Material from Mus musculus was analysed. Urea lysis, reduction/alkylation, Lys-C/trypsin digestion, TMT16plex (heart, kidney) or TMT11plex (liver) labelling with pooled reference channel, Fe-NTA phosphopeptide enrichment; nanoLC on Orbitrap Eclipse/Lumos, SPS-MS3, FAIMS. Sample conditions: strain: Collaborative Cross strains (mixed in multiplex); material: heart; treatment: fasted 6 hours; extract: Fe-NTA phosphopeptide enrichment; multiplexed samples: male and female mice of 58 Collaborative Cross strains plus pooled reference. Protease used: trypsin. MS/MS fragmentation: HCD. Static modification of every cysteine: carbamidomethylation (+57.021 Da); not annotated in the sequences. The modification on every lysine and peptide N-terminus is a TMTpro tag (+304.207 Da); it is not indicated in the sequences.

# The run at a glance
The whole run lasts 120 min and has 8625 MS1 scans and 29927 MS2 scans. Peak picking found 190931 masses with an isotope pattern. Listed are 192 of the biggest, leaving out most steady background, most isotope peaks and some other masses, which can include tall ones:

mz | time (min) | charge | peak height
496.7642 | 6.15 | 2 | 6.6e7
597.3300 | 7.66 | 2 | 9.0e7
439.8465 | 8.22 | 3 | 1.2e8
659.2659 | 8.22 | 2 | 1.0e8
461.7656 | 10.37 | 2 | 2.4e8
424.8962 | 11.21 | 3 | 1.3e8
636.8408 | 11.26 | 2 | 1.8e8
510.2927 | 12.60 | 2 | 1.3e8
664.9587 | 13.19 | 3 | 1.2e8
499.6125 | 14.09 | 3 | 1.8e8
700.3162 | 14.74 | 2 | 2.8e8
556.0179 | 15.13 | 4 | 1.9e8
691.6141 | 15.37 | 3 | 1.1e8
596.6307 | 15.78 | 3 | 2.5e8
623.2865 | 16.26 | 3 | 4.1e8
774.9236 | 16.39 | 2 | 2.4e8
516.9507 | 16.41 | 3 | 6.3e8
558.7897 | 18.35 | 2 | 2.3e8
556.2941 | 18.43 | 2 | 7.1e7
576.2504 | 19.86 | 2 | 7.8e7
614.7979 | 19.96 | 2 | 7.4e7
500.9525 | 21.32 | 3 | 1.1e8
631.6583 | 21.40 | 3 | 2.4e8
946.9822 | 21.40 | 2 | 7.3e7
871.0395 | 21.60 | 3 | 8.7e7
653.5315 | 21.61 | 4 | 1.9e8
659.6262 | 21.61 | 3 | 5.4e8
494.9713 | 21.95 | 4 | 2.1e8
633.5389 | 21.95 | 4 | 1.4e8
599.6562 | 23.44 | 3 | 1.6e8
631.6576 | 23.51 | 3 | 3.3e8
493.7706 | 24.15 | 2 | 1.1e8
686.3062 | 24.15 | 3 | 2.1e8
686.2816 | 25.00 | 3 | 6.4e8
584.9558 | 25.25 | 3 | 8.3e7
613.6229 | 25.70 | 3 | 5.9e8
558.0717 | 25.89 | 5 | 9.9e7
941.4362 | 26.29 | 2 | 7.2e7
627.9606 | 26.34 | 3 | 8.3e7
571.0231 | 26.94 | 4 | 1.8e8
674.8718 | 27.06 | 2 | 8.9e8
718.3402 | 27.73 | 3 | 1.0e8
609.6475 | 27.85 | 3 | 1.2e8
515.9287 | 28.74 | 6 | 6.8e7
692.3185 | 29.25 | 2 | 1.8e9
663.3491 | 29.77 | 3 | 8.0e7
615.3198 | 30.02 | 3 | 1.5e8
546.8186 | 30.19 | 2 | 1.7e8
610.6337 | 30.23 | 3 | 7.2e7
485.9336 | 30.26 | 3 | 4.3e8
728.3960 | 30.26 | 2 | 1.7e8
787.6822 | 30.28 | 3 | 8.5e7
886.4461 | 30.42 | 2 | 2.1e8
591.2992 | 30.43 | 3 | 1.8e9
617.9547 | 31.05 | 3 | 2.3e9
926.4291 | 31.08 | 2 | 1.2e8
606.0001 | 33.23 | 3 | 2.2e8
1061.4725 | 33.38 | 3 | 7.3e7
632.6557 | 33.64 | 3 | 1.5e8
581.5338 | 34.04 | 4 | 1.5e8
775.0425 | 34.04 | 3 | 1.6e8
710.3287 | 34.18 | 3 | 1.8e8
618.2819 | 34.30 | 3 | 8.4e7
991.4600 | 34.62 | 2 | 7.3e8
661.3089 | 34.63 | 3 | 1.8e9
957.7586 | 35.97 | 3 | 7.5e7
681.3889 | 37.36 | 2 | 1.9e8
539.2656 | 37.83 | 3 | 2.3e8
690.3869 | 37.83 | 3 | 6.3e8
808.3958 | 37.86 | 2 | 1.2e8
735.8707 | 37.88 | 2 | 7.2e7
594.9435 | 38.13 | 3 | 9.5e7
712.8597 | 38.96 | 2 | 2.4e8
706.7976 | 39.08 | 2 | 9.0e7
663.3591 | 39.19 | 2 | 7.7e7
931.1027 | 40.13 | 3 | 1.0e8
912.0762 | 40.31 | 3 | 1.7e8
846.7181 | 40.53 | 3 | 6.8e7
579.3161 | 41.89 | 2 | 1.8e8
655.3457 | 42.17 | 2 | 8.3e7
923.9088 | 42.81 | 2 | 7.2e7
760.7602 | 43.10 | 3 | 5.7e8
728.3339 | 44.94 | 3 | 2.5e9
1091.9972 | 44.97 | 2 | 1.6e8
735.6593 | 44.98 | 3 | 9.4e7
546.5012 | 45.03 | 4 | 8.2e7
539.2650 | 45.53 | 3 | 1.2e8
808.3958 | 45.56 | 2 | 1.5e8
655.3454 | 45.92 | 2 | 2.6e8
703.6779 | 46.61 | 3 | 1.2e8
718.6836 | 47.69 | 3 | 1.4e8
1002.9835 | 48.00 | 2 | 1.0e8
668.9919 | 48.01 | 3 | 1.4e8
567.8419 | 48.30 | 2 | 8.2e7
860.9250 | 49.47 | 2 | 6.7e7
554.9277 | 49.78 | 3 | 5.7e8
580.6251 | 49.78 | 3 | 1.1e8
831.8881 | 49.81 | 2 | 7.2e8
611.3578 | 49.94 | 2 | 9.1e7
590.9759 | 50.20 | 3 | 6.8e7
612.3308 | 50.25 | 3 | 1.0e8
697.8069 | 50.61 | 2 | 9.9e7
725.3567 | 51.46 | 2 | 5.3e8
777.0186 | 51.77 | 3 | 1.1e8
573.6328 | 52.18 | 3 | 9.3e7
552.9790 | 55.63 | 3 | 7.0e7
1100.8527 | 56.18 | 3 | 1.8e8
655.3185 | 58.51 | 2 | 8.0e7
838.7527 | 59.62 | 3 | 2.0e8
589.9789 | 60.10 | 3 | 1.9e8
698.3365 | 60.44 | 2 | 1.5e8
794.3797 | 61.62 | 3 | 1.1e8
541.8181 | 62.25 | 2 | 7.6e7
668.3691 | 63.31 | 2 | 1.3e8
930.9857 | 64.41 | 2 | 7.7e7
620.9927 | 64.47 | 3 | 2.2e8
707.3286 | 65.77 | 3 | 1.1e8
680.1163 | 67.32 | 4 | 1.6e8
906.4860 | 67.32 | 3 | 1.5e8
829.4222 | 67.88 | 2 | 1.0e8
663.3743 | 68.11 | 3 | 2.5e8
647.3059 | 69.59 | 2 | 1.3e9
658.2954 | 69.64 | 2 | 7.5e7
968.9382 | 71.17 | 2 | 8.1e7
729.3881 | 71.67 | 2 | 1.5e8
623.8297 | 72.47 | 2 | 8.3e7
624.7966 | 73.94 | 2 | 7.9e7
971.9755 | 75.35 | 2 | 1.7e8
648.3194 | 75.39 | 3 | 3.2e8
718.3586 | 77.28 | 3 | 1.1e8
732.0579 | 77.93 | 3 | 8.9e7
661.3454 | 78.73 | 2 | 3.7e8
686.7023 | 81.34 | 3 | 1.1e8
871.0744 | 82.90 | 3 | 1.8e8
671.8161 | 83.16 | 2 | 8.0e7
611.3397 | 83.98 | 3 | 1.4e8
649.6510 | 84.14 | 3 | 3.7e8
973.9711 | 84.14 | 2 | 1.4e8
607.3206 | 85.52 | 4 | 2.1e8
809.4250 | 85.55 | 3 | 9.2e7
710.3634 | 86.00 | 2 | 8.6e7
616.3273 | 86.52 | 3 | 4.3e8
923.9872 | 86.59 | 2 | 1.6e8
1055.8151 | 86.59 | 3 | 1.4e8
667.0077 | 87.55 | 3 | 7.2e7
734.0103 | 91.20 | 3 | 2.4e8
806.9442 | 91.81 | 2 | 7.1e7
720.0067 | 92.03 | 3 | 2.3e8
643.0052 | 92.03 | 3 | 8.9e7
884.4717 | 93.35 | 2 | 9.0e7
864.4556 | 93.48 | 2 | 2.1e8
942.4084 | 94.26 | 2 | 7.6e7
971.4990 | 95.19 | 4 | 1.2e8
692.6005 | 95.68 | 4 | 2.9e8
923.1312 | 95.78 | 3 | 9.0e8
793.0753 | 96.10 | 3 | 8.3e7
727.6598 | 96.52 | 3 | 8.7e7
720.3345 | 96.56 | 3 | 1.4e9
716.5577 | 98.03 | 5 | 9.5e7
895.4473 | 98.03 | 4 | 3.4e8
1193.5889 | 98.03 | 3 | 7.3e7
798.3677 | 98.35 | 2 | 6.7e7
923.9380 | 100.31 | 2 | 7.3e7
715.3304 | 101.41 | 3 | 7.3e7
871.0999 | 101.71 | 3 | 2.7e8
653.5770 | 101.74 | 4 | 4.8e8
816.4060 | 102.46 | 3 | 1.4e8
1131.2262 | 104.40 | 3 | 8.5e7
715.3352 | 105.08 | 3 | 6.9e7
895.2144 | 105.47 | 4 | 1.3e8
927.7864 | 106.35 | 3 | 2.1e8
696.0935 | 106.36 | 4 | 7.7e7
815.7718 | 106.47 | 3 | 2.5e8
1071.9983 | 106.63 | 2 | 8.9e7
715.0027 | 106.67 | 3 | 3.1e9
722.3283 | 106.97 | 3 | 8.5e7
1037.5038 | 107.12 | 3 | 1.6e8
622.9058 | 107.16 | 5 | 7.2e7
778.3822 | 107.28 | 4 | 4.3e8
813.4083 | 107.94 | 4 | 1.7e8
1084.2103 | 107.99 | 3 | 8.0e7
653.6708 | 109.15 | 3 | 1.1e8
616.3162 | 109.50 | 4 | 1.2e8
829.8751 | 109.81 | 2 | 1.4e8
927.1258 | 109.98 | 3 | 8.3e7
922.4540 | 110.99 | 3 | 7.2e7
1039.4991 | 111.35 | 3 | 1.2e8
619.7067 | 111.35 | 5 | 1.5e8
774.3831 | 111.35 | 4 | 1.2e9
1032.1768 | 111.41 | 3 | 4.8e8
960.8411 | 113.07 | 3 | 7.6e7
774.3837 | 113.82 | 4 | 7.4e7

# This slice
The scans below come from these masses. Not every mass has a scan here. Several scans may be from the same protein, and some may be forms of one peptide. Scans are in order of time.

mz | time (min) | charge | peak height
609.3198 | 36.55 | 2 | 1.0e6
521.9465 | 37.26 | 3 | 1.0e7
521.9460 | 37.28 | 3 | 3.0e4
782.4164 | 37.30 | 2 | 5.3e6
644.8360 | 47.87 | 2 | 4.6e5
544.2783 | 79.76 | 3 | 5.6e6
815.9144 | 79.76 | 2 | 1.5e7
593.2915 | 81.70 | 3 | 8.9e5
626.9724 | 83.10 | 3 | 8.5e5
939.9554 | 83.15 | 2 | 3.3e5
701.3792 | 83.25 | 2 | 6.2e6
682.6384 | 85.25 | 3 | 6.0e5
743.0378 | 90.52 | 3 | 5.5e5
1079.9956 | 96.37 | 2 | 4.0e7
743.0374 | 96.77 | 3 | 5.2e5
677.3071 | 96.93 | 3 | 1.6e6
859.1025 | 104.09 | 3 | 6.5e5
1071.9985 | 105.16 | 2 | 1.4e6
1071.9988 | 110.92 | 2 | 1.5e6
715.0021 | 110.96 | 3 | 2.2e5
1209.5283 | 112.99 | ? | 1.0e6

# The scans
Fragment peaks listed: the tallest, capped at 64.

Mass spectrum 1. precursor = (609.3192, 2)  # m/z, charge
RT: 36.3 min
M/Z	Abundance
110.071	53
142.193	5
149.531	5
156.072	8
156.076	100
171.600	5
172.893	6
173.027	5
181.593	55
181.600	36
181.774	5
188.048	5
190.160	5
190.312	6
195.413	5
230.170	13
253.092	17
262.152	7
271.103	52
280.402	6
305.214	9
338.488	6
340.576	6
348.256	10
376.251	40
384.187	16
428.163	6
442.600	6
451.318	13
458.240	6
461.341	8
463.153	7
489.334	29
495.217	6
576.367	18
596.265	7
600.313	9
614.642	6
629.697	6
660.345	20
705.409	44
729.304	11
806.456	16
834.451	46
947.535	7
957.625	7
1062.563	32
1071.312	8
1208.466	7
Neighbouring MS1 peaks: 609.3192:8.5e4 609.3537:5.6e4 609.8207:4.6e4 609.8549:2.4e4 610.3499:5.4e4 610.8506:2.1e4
Best match: AISEELDH
Estimated probability: 0.99
Other contenders: none
Protein: Tropomyosin alpha-1 chain (Tpm1, P58771)
Fragment annotation:
ion	m/z
Imm-H	110.071
y1	156.076
y2-H2O	253.092
y2	271.103
intact tag	305.214
a1	348.256
b1	376.251
y3	384.187
a2	461.341
b2	489.334
y4-H2O	495.217
b3	576.367
precursor-H2O 2+	600.313
b4	705.409
y6	729.304
a5	806.456
b5	834.451
b6	947.535
b7	1062.563

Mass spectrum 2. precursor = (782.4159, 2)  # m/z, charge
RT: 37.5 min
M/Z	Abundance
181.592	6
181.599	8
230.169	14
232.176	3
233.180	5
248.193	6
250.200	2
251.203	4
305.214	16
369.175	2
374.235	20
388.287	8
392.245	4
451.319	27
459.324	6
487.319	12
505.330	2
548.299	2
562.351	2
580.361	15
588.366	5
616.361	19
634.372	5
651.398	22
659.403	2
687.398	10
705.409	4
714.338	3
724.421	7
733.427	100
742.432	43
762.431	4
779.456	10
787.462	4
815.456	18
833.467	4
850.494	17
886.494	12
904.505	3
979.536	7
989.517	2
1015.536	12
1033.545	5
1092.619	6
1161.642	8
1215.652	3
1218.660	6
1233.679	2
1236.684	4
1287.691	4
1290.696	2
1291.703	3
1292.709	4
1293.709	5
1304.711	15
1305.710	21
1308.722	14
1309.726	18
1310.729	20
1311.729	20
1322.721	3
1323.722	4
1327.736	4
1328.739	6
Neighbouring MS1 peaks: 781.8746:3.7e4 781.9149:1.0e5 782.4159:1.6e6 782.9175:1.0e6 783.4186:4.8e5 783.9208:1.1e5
Best match: S(ph)LEAQAEK
Estimated probability: 0.99
Other contenders: none
Protein: Tropomyosin alpha-1 chain (Tpm1, P58771) (or a close relative)
Fragment annotation:
ion	m/z
intact tag	305.214
y1	451.319
b2-H3PO4	487.319
y2-H2O	562.351
y2	580.361
b3-H3PO4	616.361
y3-NH3	634.372
y3	651.398
b4-H3PO4	687.398
b3	714.338
precursor-H3PO4 2+	733.427
y4-NH3	762.431
y4	779.456
b5-H3PO4	815.456
y5-NH3	833.467
y5	850.494
b6-H3PO4	886.494
y6	979.536
b7-H3PO4	1015.536
y7	1092.619

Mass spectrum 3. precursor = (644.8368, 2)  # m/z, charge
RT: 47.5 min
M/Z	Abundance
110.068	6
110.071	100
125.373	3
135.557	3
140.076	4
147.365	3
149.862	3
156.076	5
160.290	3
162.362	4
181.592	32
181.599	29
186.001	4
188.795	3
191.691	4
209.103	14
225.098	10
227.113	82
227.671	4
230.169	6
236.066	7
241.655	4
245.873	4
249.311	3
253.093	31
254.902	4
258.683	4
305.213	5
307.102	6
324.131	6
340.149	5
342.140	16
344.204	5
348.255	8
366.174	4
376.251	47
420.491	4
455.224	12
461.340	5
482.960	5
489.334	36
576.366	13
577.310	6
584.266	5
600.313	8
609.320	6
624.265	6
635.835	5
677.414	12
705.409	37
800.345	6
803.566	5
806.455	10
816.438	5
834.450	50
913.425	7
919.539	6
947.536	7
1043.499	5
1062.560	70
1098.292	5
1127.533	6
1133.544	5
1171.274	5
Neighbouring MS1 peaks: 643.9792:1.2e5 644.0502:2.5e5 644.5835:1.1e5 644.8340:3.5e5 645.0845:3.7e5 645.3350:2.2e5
Against scan 1, the neutral mass is about 71.04 Da heavier. Shared peaks include that scan's b1, b2, b3, b4, b5, b6 and b7. Shifted by that mass: that scan's y1 to 227.113 (y2 here), y2 to 342.140 (y3 here), y3 to 455.224 (y4 here), y6 to 800.345 (y7 here).
Best match: AISEELDHA
Estimated probability: 0.99
Other contenders: none
Protein: Tropomyosin alpha-1 chain (Tpm1, P58771)
Fragment annotation:
ion	m/z
Imm-H	110.071
y2-H2O	209.103
int. DH-CO	225.098
y2	227.113
int. DH	253.093
intact tag	305.213
y3-H2O	324.131
y3	342.140
a1	348.255
int. LDH	366.174
b1	376.251
y4	455.224
a2	461.340
b2	489.334
b3	576.366
y5	584.266
b8 2+	600.313
precursor-H2O 2+	635.835
a4	677.414
b4	705.409
y7	800.345
a5	806.455
b5-H2O	816.438
b5	834.450
y8	913.425
a6	919.539
b6	947.536
b7	1062.560

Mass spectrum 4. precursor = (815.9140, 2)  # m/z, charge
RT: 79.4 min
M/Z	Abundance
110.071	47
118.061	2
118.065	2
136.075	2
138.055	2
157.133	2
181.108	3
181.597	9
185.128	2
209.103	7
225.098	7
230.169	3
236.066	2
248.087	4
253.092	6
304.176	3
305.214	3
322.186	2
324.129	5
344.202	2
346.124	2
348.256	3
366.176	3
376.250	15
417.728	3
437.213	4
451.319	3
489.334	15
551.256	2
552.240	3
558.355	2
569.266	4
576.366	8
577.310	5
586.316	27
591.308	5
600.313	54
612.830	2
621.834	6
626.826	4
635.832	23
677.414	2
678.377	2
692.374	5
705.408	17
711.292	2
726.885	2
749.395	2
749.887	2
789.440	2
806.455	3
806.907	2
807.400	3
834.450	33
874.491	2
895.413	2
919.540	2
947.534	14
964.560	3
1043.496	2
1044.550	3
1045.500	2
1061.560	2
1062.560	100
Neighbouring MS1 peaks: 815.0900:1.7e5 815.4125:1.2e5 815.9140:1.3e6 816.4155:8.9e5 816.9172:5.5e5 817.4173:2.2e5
Against scan 3, this peptide measures about 342.15 Da heavier. The peaks in common include scan 3's b1, b2, b3, b4, b5, b6, b7 and b8 2+. Moved by the same mass: that scan's y2 to 569.266 (y5 here).
Best match: AISEELDHALND
Estimated probability: 0.99
Other contenders: none
Protein: Tropomyosin alpha-1 chain (Tpm1, P58771)
Fragment annotation:
ion	m/z
Imm-H	110.071
int. AL-CO	157.133
int. HA-CO	181.108
int. AL	185.128
int. HA	209.103
int. DH-CO	225.098
y2	248.087
int. DH	253.092
intact tag	305.214
int. HAL	322.186
int. DHA	324.129
int. SEE	346.124
a1	348.256
int. LDH	366.176
b1	376.250
int. LDHA	437.213
b2	489.334
y5-H2O	551.256
y5-NH3	552.240
b3-H2O	558.355
y5	569.266
b3	576.366
b8-H2O 2+	591.308
b8 2+	600.313
b9-H2O 2+	626.826
b9 2+	635.832
a4	677.414
b10 2+	692.374
b4	705.408
b11 2+	749.395
a5	806.455
precursor-H2O 2+	806.907
precursor-NH3 2+	807.400
b5	834.450
a6	919.540
b6	947.534
b7-H2O	1044.550
b7	1062.560

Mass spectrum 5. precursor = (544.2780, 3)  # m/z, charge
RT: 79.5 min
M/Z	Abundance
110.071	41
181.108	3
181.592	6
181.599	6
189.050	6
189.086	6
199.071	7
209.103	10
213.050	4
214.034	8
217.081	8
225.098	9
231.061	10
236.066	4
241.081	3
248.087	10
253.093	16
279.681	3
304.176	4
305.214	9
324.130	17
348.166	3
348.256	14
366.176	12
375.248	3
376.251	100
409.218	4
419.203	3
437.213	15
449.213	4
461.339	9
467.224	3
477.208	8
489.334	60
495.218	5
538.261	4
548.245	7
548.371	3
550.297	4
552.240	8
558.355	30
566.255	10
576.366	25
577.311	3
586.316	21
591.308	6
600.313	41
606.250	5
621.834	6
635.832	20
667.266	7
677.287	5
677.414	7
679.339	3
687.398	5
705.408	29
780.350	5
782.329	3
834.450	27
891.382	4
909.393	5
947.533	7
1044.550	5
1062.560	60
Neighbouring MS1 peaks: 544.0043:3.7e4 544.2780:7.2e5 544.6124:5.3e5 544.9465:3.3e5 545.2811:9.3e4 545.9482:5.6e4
Same neutral mass as scan 4, in a different charge state and at about the same time. Recurring here: that scan's b3, b4, b5, b6, b7, b8 2+, b9 2+ and y2.
Best match: AISEELDHALND
Estimated probability: 0.99
Other contenders: none
Protein: Tropomyosin alpha-1 chain (Tpm1, P58771)
Fragment annotation:
ion	m/z
Imm-H	110.071
int. HA-CO	181.108
int. SE-CO	189.086
int. SE-H2O	199.071
int. HA	209.103
int. SE	217.081
int. DH-CO	225.098
y2-NH3	231.061
y2	248.087
int. DH	253.093
intact tag	305.214
int. DHA	324.130
a1	348.256
int. LDH	366.176
b1	376.251
int. LDHA	437.213
a2	461.339
b2	489.334
int. ELDH	495.218
a3	548.371
y5-NH3	552.240
b3-H2O	558.355
b3	576.366
b8-H2O 2+	591.308
b8 2+	600.313
b9 2+	635.832
y6-NH3	667.266
a4	677.414
b4-H2O	687.398
b4	705.408
y7-NH3	780.350
b5	834.450
y8-NH3	909.393
b6	947.533
b7-H2O	1044.550
b7	1062.560

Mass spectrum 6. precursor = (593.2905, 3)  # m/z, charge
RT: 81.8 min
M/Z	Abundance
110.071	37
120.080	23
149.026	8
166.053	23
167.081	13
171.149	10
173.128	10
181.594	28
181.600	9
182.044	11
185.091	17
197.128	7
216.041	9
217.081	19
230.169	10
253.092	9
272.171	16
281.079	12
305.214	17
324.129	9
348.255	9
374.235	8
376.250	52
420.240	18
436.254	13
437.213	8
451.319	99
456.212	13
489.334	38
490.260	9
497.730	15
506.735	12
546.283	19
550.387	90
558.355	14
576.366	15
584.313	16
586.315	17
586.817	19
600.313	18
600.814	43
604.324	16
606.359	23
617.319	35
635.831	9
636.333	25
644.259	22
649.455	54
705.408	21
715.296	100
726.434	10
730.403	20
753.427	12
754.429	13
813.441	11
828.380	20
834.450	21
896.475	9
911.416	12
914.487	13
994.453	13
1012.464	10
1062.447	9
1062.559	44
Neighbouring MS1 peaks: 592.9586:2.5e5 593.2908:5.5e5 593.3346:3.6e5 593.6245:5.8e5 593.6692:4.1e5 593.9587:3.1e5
Against scan 4, the neutral mass is about 147.04 Da heavier. Shared peaks include that scan's b1, b2, b3, b4, b5, b7, b8 2+ and b9 2+.
Best match: AISEELDHALNDM(ox)
Estimated probability: 0.99
Other contenders: none
Protein: Tropomyosin alpha-1 chain (Tpm1, P58771)
Fragment annotation:
ion	m/z
Imm-H	110.071
y1	166.053
y2-CH4SO	217.081
y2	281.079
intact tag	305.214
int. DHA	324.129
a1	348.255
b1	376.250
int. LDHA	437.213
b2	489.334
b3-H2O	558.355
b3	576.366
b8 2+	600.313
b9 2+	635.831
b4	705.408
b5	834.450
b7	1062.559

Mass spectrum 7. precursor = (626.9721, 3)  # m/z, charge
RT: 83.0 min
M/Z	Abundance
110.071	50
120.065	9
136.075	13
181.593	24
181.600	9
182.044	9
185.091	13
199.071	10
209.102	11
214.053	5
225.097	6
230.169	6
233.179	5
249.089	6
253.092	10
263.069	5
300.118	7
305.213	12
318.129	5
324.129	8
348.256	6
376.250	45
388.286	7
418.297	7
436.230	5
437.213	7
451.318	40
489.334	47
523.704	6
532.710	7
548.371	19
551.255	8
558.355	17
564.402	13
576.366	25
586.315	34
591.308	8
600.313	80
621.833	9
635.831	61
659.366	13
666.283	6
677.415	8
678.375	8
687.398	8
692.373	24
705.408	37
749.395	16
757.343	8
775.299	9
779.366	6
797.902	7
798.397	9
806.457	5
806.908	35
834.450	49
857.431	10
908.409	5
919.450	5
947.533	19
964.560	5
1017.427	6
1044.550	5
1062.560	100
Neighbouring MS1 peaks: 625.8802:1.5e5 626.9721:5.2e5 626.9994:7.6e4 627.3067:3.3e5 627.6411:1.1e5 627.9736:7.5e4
Compared with scan 6, this peptide measures about 101.04 Da heavier. Shared peaks include that scan's b1, b2, b3, b4, b5, b7, b8 2+ and b9 2+.
Best match: AISEELDHALNDM(ox)T
Estimated probability: 0.99
Other contenders: none
Protein: Tropomyosin alpha-1 chain (Tpm1, P58771)
Fragment annotation:
ion	m/z
Imm-H	110.071
y1	120.065
int. HA	209.102
int. DH-CO	225.097
y2-H2O	249.089
int. DH	253.092
int. DM(ox)	263.069
intact tag	305.213
y3-CH4SO	318.129
int. DHA	324.129
a1	348.256
b1	376.250
int. HALN	436.230
int. LDHA	437.213
b2	489.334
a3	548.371
b3-H2O	558.355
b3	576.366
b8-H2O 2+	591.308
b8 2+	600.313
b9 2+	635.831
a4	677.415
b4-H2O	687.398
b10 2+	692.373
b4	705.408
b11 2+	749.395
b12-H2O 2+	797.902
b12-NH3 2+	798.397
a5	806.457
b12 2+	806.908
b5	834.450
b6	947.533
b7-H2O	1044.550
b7	1062.560

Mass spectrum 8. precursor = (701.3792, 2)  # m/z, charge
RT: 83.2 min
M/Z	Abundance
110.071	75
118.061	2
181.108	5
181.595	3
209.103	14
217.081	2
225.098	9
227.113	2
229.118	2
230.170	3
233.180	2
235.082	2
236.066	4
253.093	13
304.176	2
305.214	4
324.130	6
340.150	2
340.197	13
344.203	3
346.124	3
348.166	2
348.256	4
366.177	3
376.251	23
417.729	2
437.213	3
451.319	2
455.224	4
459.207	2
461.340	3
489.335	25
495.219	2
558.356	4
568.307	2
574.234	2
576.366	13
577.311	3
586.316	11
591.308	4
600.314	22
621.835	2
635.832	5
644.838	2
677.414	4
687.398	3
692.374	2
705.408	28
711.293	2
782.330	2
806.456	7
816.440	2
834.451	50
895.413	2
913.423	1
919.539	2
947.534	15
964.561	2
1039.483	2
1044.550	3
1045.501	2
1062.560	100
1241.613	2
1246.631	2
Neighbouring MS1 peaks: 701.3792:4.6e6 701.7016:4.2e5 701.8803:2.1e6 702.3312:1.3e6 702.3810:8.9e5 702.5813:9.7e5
Relative to scan 3, this peptide measures about 113.08 Da heavier. Recurring here: scan 3's b1, b2, b3, b4, b5, b6, b7 and b8 2+. Moved by the same mass: that scan's y2 to 340.197 (y3 here), y3 to 455.224 (y4 here), y4 to 568.307 (y5 here), y7 to 913.423 (y8 here).
Best match: AISEELDHAL
Estimated probability: 0.99
Other contenders: none
Protein: Tropomyosin alpha-1 chain (Tpm1, P58771)
Fragment annotation:
ion	m/z
Imm-H	110.071
int. HA-CO	181.108
int. HA	209.103
int. SE	217.081
int. DH-CO	225.098
int. LD	229.118
int. DH	253.093
intact tag	305.214
int. DHA	324.130
y3	340.197
int. SEE	346.124
a1	348.256
int. LDH	366.177
b1	376.251
y4-H2O	437.213
y4	455.224
int. ISEE	459.207
a2	461.340
b2	489.335
int. ELDH	495.219
b3-H2O	558.356
y5	568.307
b3	576.366
b8-H2O 2+	591.308
b8 2+	600.314
b9 2+	635.832
a4	677.414
b4-H2O	687.398
precursor-H2O 2+	692.374
b4	705.408
a5	806.456
b5-H2O	816.440
b5	834.451
y8-H2O	895.413
y8	913.423
a6	919.539
b6	947.534
b7-H2O	1044.550
b7	1062.560

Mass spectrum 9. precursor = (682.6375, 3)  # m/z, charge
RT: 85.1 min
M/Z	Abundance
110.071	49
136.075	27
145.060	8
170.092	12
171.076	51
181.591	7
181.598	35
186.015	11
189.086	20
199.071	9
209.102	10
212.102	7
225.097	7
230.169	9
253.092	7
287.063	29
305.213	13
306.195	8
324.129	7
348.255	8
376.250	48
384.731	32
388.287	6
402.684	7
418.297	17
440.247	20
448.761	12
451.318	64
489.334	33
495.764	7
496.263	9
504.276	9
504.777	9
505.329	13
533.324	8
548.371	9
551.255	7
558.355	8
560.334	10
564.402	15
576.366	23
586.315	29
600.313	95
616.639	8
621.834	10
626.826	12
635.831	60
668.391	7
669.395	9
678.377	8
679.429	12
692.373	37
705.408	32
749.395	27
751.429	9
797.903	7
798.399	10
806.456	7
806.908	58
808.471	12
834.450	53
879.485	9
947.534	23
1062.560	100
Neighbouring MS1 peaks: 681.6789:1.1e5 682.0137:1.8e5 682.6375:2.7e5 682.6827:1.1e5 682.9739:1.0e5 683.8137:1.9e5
Relative to scan 7, the neutral mass is about 167.00 Da heavier. The peaks in common include scan 7's b5, b6, b7, b8 2+, b9 2+, b10 2+, b11 2+ and b12 2+. Moved by the same mass: that scan's y1 to 287.063 (y2 here).
Best match: AISEELDHALNDM(ox)T(ph)S
Estimated probability: 0.60
Other contenders: AISEELDHALNDM(ox)TS(ph) 0.40
The site of the modification is ambiguous.
Protein: Tropomyosin alpha-1 chain (Tpm1, P58771)
Fragment annotation for the leading candidate:
ion	m/z
Imm-H	110.071
y2-H3PO4	189.086
int. HA	209.102
int. DH-CO	225.097
int. DH	253.092
y2	287.063
intact tag	305.213
int. DHA	324.129
a1	348.255
b1	376.250
b2	489.334
a3	548.371
b3-H2O	558.355
b3	576.366
b8 2+	600.313
b9-H2O 2+	626.826
b9 2+	635.831
b10 2+	692.373
b4	705.408
b11 2+	749.395
b12-H2O 2+	797.903
b12-NH3 2+	798.399
a5	806.456
b12 2+	806.908
b5	834.450
b6	947.534
b7	1062.560

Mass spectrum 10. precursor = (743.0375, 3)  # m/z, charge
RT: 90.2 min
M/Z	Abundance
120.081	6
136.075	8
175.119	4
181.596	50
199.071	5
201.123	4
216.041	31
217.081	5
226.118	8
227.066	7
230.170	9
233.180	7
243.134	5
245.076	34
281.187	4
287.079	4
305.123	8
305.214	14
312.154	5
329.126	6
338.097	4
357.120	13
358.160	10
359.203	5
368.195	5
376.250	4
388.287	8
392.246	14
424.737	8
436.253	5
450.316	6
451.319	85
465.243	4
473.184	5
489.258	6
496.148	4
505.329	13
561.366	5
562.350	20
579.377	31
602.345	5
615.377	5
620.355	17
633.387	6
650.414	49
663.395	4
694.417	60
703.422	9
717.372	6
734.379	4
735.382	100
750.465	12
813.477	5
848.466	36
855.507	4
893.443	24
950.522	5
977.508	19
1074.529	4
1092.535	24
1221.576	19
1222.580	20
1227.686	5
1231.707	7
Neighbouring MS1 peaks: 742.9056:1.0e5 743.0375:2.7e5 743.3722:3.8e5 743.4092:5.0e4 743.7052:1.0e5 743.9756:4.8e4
Best match: SIDDLEDELY(ph)AQK
Estimated probability: 0.99
Other contenders: none
Protein: Tropomyosin alpha-1 chain (Tpm1, P58771)
Fragment annotation:
ion	m/z
Imm-Y	136.075
Imm-Y(ph)	216.041
int. ED-CO	217.081
int. ED-H2O	227.066
int. LE	243.134
int. ED	245.076
intact tag	305.214
int. LY(ph)-CO	329.126
int. LY(ph)	357.120
int. DLE	358.160
b1	392.246
y1	451.319
int. DDLE	473.184
b2	505.329
y2-H2O	561.366
y2-NH3	562.350
y2	579.377
b3-H2O	602.345
b3	620.355
y3-NH3	633.387
y3	650.414
b4-H2O	717.372
b4	735.382
b5	848.466
y4	893.443
b6	977.508
b7-H2O	1074.529
b7	1092.535
b8	1221.576
b8 13C	1222.580

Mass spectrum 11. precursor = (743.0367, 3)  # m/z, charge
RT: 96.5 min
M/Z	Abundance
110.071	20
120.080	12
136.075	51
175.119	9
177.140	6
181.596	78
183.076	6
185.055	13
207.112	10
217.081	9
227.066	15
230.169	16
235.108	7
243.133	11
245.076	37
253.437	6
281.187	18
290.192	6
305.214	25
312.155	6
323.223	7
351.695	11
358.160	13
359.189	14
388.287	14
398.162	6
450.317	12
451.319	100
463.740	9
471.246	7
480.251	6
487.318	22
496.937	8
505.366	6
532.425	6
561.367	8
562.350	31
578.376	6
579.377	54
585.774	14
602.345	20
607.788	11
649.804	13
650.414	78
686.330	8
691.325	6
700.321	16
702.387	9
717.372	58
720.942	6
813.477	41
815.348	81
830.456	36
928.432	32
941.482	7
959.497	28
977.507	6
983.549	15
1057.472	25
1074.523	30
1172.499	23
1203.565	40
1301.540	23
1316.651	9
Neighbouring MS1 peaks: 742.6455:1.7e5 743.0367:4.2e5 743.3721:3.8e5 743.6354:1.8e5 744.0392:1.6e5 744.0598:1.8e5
The same precursor as scan 10, but 6 min later. A modification may sit on another residue here, which would move the fragments between the two sites. Shared peaks include scan 10's y1, y2 and y3.
Best match: S(ph)IDDLEDELYAQK
Estimated probability: 0.99
Other contenders: none
Protein: Tropomyosin alpha-1 chain (Tpm1, P58771)
Fragment annotation:
ion	m/z
Imm-Y	136.075
int. YA-CO	207.112
int. ED-CO	217.081
int. ED-H2O	227.066
int. YA	235.108
int. LE	243.133
int. ED	245.076
y2 2+	290.192
intact tag	305.214
int. DLE	358.160
y1	451.319
b2-H3PO4	487.318
y2-H2O	561.367
y2-NH3	562.350
y2	579.377
b3-H3PO4	602.345
y3	650.414
b3	700.321
b4-H3PO4	717.372
y4	813.477
b4	815.348
b5-H3PO4	830.456
b5	928.432
b6-H3PO4	959.497
b6	1057.472
b7-H3PO4	1074.523
b7	1172.499
b8-H3PO4	1203.565
b8	1301.540
b9-H3PO4	1316.651

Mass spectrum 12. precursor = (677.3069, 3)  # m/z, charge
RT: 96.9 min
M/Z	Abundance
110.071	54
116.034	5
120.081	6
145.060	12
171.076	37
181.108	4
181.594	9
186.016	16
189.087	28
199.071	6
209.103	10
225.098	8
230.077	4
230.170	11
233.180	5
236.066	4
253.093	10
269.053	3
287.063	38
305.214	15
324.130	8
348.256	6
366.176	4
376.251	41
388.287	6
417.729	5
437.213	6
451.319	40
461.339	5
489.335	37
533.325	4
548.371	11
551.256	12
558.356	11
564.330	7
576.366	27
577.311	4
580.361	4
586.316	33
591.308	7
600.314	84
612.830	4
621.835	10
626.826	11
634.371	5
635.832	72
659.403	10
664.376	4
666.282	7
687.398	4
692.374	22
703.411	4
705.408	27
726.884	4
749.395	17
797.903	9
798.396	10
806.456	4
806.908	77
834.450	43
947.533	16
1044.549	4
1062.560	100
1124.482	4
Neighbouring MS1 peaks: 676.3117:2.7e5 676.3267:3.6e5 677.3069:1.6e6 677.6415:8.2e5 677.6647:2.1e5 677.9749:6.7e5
Relative to scan 4, the neutral mass is about 399.09 Da heavier. Shared peaks include that scan's b4, b5, b6, b7, b8 2+, b9 2+, b10 2+ and b11 2+.
Best match: AISEELDHALNDMT(ph)S
Estimated probability: 0.60
Other contenders: AISEELDHALNDMTS(ph) 0.40
The site of the modification is ambiguous.
Protein: Tropomyosin alpha-1 chain (Tpm1, P58771)
Fragment annotation for the leading candidate:
ion	m/z
Imm-H	110.071
int. HA-CO	181.108
y2-H3PO4	189.087
int. HA	209.103
int. DH-CO	225.098
int. ND	230.077
int. DH	253.093
y2-H2O	269.053
y2	287.063
intact tag	305.214
int. DHA	324.130
a1	348.256
int. LDH	366.176
b1	376.251
int. LDHA	437.213
a2	461.339
b2	489.335
a3	548.371
b3-H2O	558.356
b3	576.366
b8-H2O 2+	591.308
b8 2+	600.314
b9-H2O 2+	626.826
b9 2+	635.832
b4-H2O	687.398
b10 2+	692.374
b4	705.408
b11 2+	749.395
b12-H2O 2+	797.903
b12-NH3 2+	798.396
a5	806.456
b12 2+	806.908
b5	834.450
b6	947.533
b7-H2O	1044.549
b7	1062.560

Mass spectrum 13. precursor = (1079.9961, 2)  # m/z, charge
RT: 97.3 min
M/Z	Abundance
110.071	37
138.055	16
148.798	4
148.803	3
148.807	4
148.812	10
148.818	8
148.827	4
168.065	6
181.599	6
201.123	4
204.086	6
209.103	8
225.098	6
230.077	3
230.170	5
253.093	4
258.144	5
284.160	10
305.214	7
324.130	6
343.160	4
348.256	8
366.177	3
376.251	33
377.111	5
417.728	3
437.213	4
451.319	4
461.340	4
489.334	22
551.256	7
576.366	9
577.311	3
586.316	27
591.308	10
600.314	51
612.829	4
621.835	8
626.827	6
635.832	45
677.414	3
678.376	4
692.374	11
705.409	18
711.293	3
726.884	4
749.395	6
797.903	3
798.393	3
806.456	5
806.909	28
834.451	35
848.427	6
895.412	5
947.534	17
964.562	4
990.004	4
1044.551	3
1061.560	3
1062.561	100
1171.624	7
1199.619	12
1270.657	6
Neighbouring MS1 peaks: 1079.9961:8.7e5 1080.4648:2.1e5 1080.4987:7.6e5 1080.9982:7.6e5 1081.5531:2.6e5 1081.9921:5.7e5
Against scan 7, this peptide measures about 280.08 Da heavier. The peaks in common include that scan's b5, b6, b7, b8 2+, b9 2+, b10 2+, b11 2+ and b12 2+.
Best match: AISEELDHALNDM(ox)TS(ph)I
Estimated probability: 0.80
Other contenders: AISEELDHALNDM(ox)T(ph)SI 0.20
The site of the modification is ambiguous.
Protein: Tropomyosin alpha-1 chain (Tpm1, P58771)
Fragment annotation for the leading candidate:
ion	m/z
Imm-H	110.071
y2-H3PO4	201.123
int. HA	209.103
int. DH-CO	225.098
int. ND	230.077
int. DH	253.093
intact tag	305.214
int. DHA	324.130
int. LND	343.160
a1	348.256
int. LDH	366.177
b1	376.251
int. NDM(ox)	377.111
int. LDHA	437.213
a2	461.340
b2	489.334
b3	576.366
b8-H2O 2+	591.308
b8 2+	600.314
b9-H2O 2+	626.827
b9 2+	635.832
a4	677.414
b10 2+	692.374
b4	705.409
b11 2+	749.395
b12-H2O 2+	797.903
b12-NH3 2+	798.393
a5	806.456
b12 2+	806.909
b5	834.451
b6	947.534
b7-H2O	1044.551
b7	1062.561
a8	1171.624
b8	1199.619
b9	1270.657

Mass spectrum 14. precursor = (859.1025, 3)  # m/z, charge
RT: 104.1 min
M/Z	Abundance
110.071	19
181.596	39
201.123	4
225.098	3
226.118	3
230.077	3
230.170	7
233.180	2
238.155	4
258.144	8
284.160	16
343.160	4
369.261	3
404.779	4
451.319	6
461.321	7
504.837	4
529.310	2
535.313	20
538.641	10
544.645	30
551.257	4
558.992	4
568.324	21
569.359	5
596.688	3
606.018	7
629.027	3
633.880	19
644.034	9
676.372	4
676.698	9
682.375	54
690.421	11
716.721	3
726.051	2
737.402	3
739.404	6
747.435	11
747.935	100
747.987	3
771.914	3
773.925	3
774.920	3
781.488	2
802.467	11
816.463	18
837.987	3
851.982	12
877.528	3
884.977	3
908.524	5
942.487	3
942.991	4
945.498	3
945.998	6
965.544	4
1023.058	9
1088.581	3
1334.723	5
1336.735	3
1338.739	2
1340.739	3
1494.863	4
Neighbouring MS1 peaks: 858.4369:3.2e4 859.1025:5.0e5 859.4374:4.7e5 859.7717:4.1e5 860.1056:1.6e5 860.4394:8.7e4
Best match: KAISEELDHALNDMTS(ph)I
Estimated probability: 0.50
Other contenders: KAISEELDHALNDMT(ph)SI 0.45
The site of the modification is ambiguous.
Protein: Tropomyosin alpha-1 chain (Tpm1, P58771)
Fragment annotation for the leading candidate:
ion	m/z
Imm-H	110.071
y2-H3PO4	201.123
int. LND	343.160
b1 2+	369.261
b2 2+	404.779
b3 2+	461.321
b4 2+	504.837
b5 2+	569.359
b6 2+	633.880
b7 2+	690.421
b8 2+	747.935
b9 2+	816.463
b10 2+	851.982
b11 2+	908.524
b12 2+	965.544
b13 2+	1023.058
b14 2+	1088.581
b8	1494.863

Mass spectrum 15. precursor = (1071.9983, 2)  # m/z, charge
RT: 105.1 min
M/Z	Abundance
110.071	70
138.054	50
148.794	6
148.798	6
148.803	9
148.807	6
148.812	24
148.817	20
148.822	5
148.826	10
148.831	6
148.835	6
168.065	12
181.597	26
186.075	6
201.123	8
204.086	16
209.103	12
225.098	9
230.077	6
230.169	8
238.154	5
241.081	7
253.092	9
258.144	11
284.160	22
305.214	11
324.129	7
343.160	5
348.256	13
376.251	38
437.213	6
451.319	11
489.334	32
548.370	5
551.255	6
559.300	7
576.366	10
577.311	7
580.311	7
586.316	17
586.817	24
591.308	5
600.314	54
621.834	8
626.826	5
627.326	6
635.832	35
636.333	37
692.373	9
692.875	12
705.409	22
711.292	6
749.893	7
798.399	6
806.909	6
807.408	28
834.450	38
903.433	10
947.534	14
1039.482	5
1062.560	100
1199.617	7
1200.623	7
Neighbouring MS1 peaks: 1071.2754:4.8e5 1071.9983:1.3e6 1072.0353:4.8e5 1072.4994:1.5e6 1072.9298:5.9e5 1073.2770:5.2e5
Relative to scan 4, the neutral mass is about 512.17 Da heavier. Recurring here: scan 4's b3, b4, b5, b6, b7, b8 2+, b9 2+ and b10 2+.
Best match: AISEELDHALNDMTS(ph)I
Estimated probability: 0.55
Other contenders: AISEELDHALNDMT(ph)SI 0.40
The site of the modification is ambiguous.
Protein: Tropomyosin alpha-1 chain (Tpm1, P58771)
Fragment annotation for the leading candidate:
ion	m/z
Imm-H	110.071
y2-H3PO4	201.123
int. HA	209.103
int. DH-CO	225.098
int. ND	230.077
int. DH	253.092
intact tag	305.214
int. DHA	324.129
int. LND	343.160
a1	348.256
b1	376.251
int. LDHA	437.213
b2	489.334
a3	548.370
b3	576.366
b8-H2O 2+	591.308
b8 2+	600.314
b9-H2O 2+	626.826
b9-H2O 2+ 13C	627.326
b9 2+	635.832
b9 2+ 13C	636.333
b10 2+	692.373
b10 2+ 13C	692.875
b4	705.409
b12-NH3 2+	798.399
b12 2+	806.909
b5	834.450
b6	947.534
b7	1062.560
b8	1199.617
b8 13C	1200.623

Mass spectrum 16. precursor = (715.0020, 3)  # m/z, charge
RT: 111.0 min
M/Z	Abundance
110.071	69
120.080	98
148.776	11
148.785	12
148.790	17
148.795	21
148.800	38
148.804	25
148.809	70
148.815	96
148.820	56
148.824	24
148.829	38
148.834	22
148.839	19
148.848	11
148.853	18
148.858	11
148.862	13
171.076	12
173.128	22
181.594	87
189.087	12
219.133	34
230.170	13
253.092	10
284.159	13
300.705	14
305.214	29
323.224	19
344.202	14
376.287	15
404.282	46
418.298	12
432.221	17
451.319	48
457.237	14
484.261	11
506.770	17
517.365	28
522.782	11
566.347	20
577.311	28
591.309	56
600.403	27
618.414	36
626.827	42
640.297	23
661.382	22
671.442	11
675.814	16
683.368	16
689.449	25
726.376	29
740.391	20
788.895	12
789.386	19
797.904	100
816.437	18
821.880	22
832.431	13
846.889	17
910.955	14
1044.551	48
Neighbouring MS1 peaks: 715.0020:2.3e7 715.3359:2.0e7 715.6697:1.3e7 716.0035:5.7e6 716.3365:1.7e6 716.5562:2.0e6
Best match: AIS(ph)EELDHALNDMTSI
Estimated probability: 0.98
Other contenders: none
Protein: Tropomyosin alpha-1 chain (Tpm1, P58771)
Fragment annotation:
ion	m/z
Imm-H	110.071
y2	219.133
intact tag	305.214
b8-H3PO4 2+	591.309
b9-H3PO4 2+	626.827
b8 2+	640.297
b9 2+	675.814
b10-H3PO4 2+	683.368
b11-H3PO4 2+	740.391
b11 2+	789.386
b12-H3PO4 2+	797.904
b5-H3PO4	816.437
b12 2+	846.889
b7-H3PO4	1044.551

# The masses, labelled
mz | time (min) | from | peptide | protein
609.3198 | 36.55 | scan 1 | AISEELDH | Tpm1
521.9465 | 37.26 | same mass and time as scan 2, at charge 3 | S(ph)LEAQAEK | Tpm1 (or a close relative)
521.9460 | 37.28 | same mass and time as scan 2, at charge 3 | S(ph)LEAQAEK | Tpm1 (or a close relative)
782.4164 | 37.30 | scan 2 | S(ph)LEAQAEK | Tpm1 (or a close relative)
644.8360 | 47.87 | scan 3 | AISEELDHA | Tpm1
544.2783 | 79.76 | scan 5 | AISEELDHALND | Tpm1
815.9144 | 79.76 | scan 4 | AISEELDHALND | Tpm1
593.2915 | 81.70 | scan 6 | AISEELDHALNDM(ox) | Tpm1
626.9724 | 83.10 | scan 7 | AISEELDHALNDM(ox)T | Tpm1
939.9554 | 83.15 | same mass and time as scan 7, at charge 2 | AISEELDHALNDM(ox)T | Tpm1
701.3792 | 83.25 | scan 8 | AISEELDHAL | Tpm1
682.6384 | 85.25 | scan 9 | AISEELDHALNDM(ox)T(ph)S (site uncertain) | Tpm1
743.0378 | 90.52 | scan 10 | SIDDLEDELY(ph)AQK | Tpm1
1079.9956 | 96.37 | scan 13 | AISEELDHALNDM(ox)TS(ph)I (site uncertain) | Tpm1
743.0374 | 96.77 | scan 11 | S(ph)IDDLEDELYAQK | Tpm1
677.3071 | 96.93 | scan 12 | AISEELDHALNDMT(ph)S (site uncertain) | Tpm1
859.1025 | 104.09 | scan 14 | KAISEELDHALNDMTS(ph)I (site uncertain) | Tpm1
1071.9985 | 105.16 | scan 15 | AISEELDHALNDMTS(ph)I (site uncertain) | Tpm1
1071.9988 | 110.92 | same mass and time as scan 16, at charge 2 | AIS(ph)EELDHALNDMTSI | Tpm1
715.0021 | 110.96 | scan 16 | AIS(ph)EELDHALNDMTSI | Tpm1
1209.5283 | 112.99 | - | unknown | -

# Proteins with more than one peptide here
- Scans 1, 2, 3, 4, 5, 6, 7, 8, 9, 10, 11, 12, 13, 14, 15 and 16: 11 peptides of Tropomyosin alpha-1 chain (Tpm1, P58771). These scans cover residues 206-213, 252-264 and 268-284 of its 284 residues. 1 of the peptides could also come from a close relative.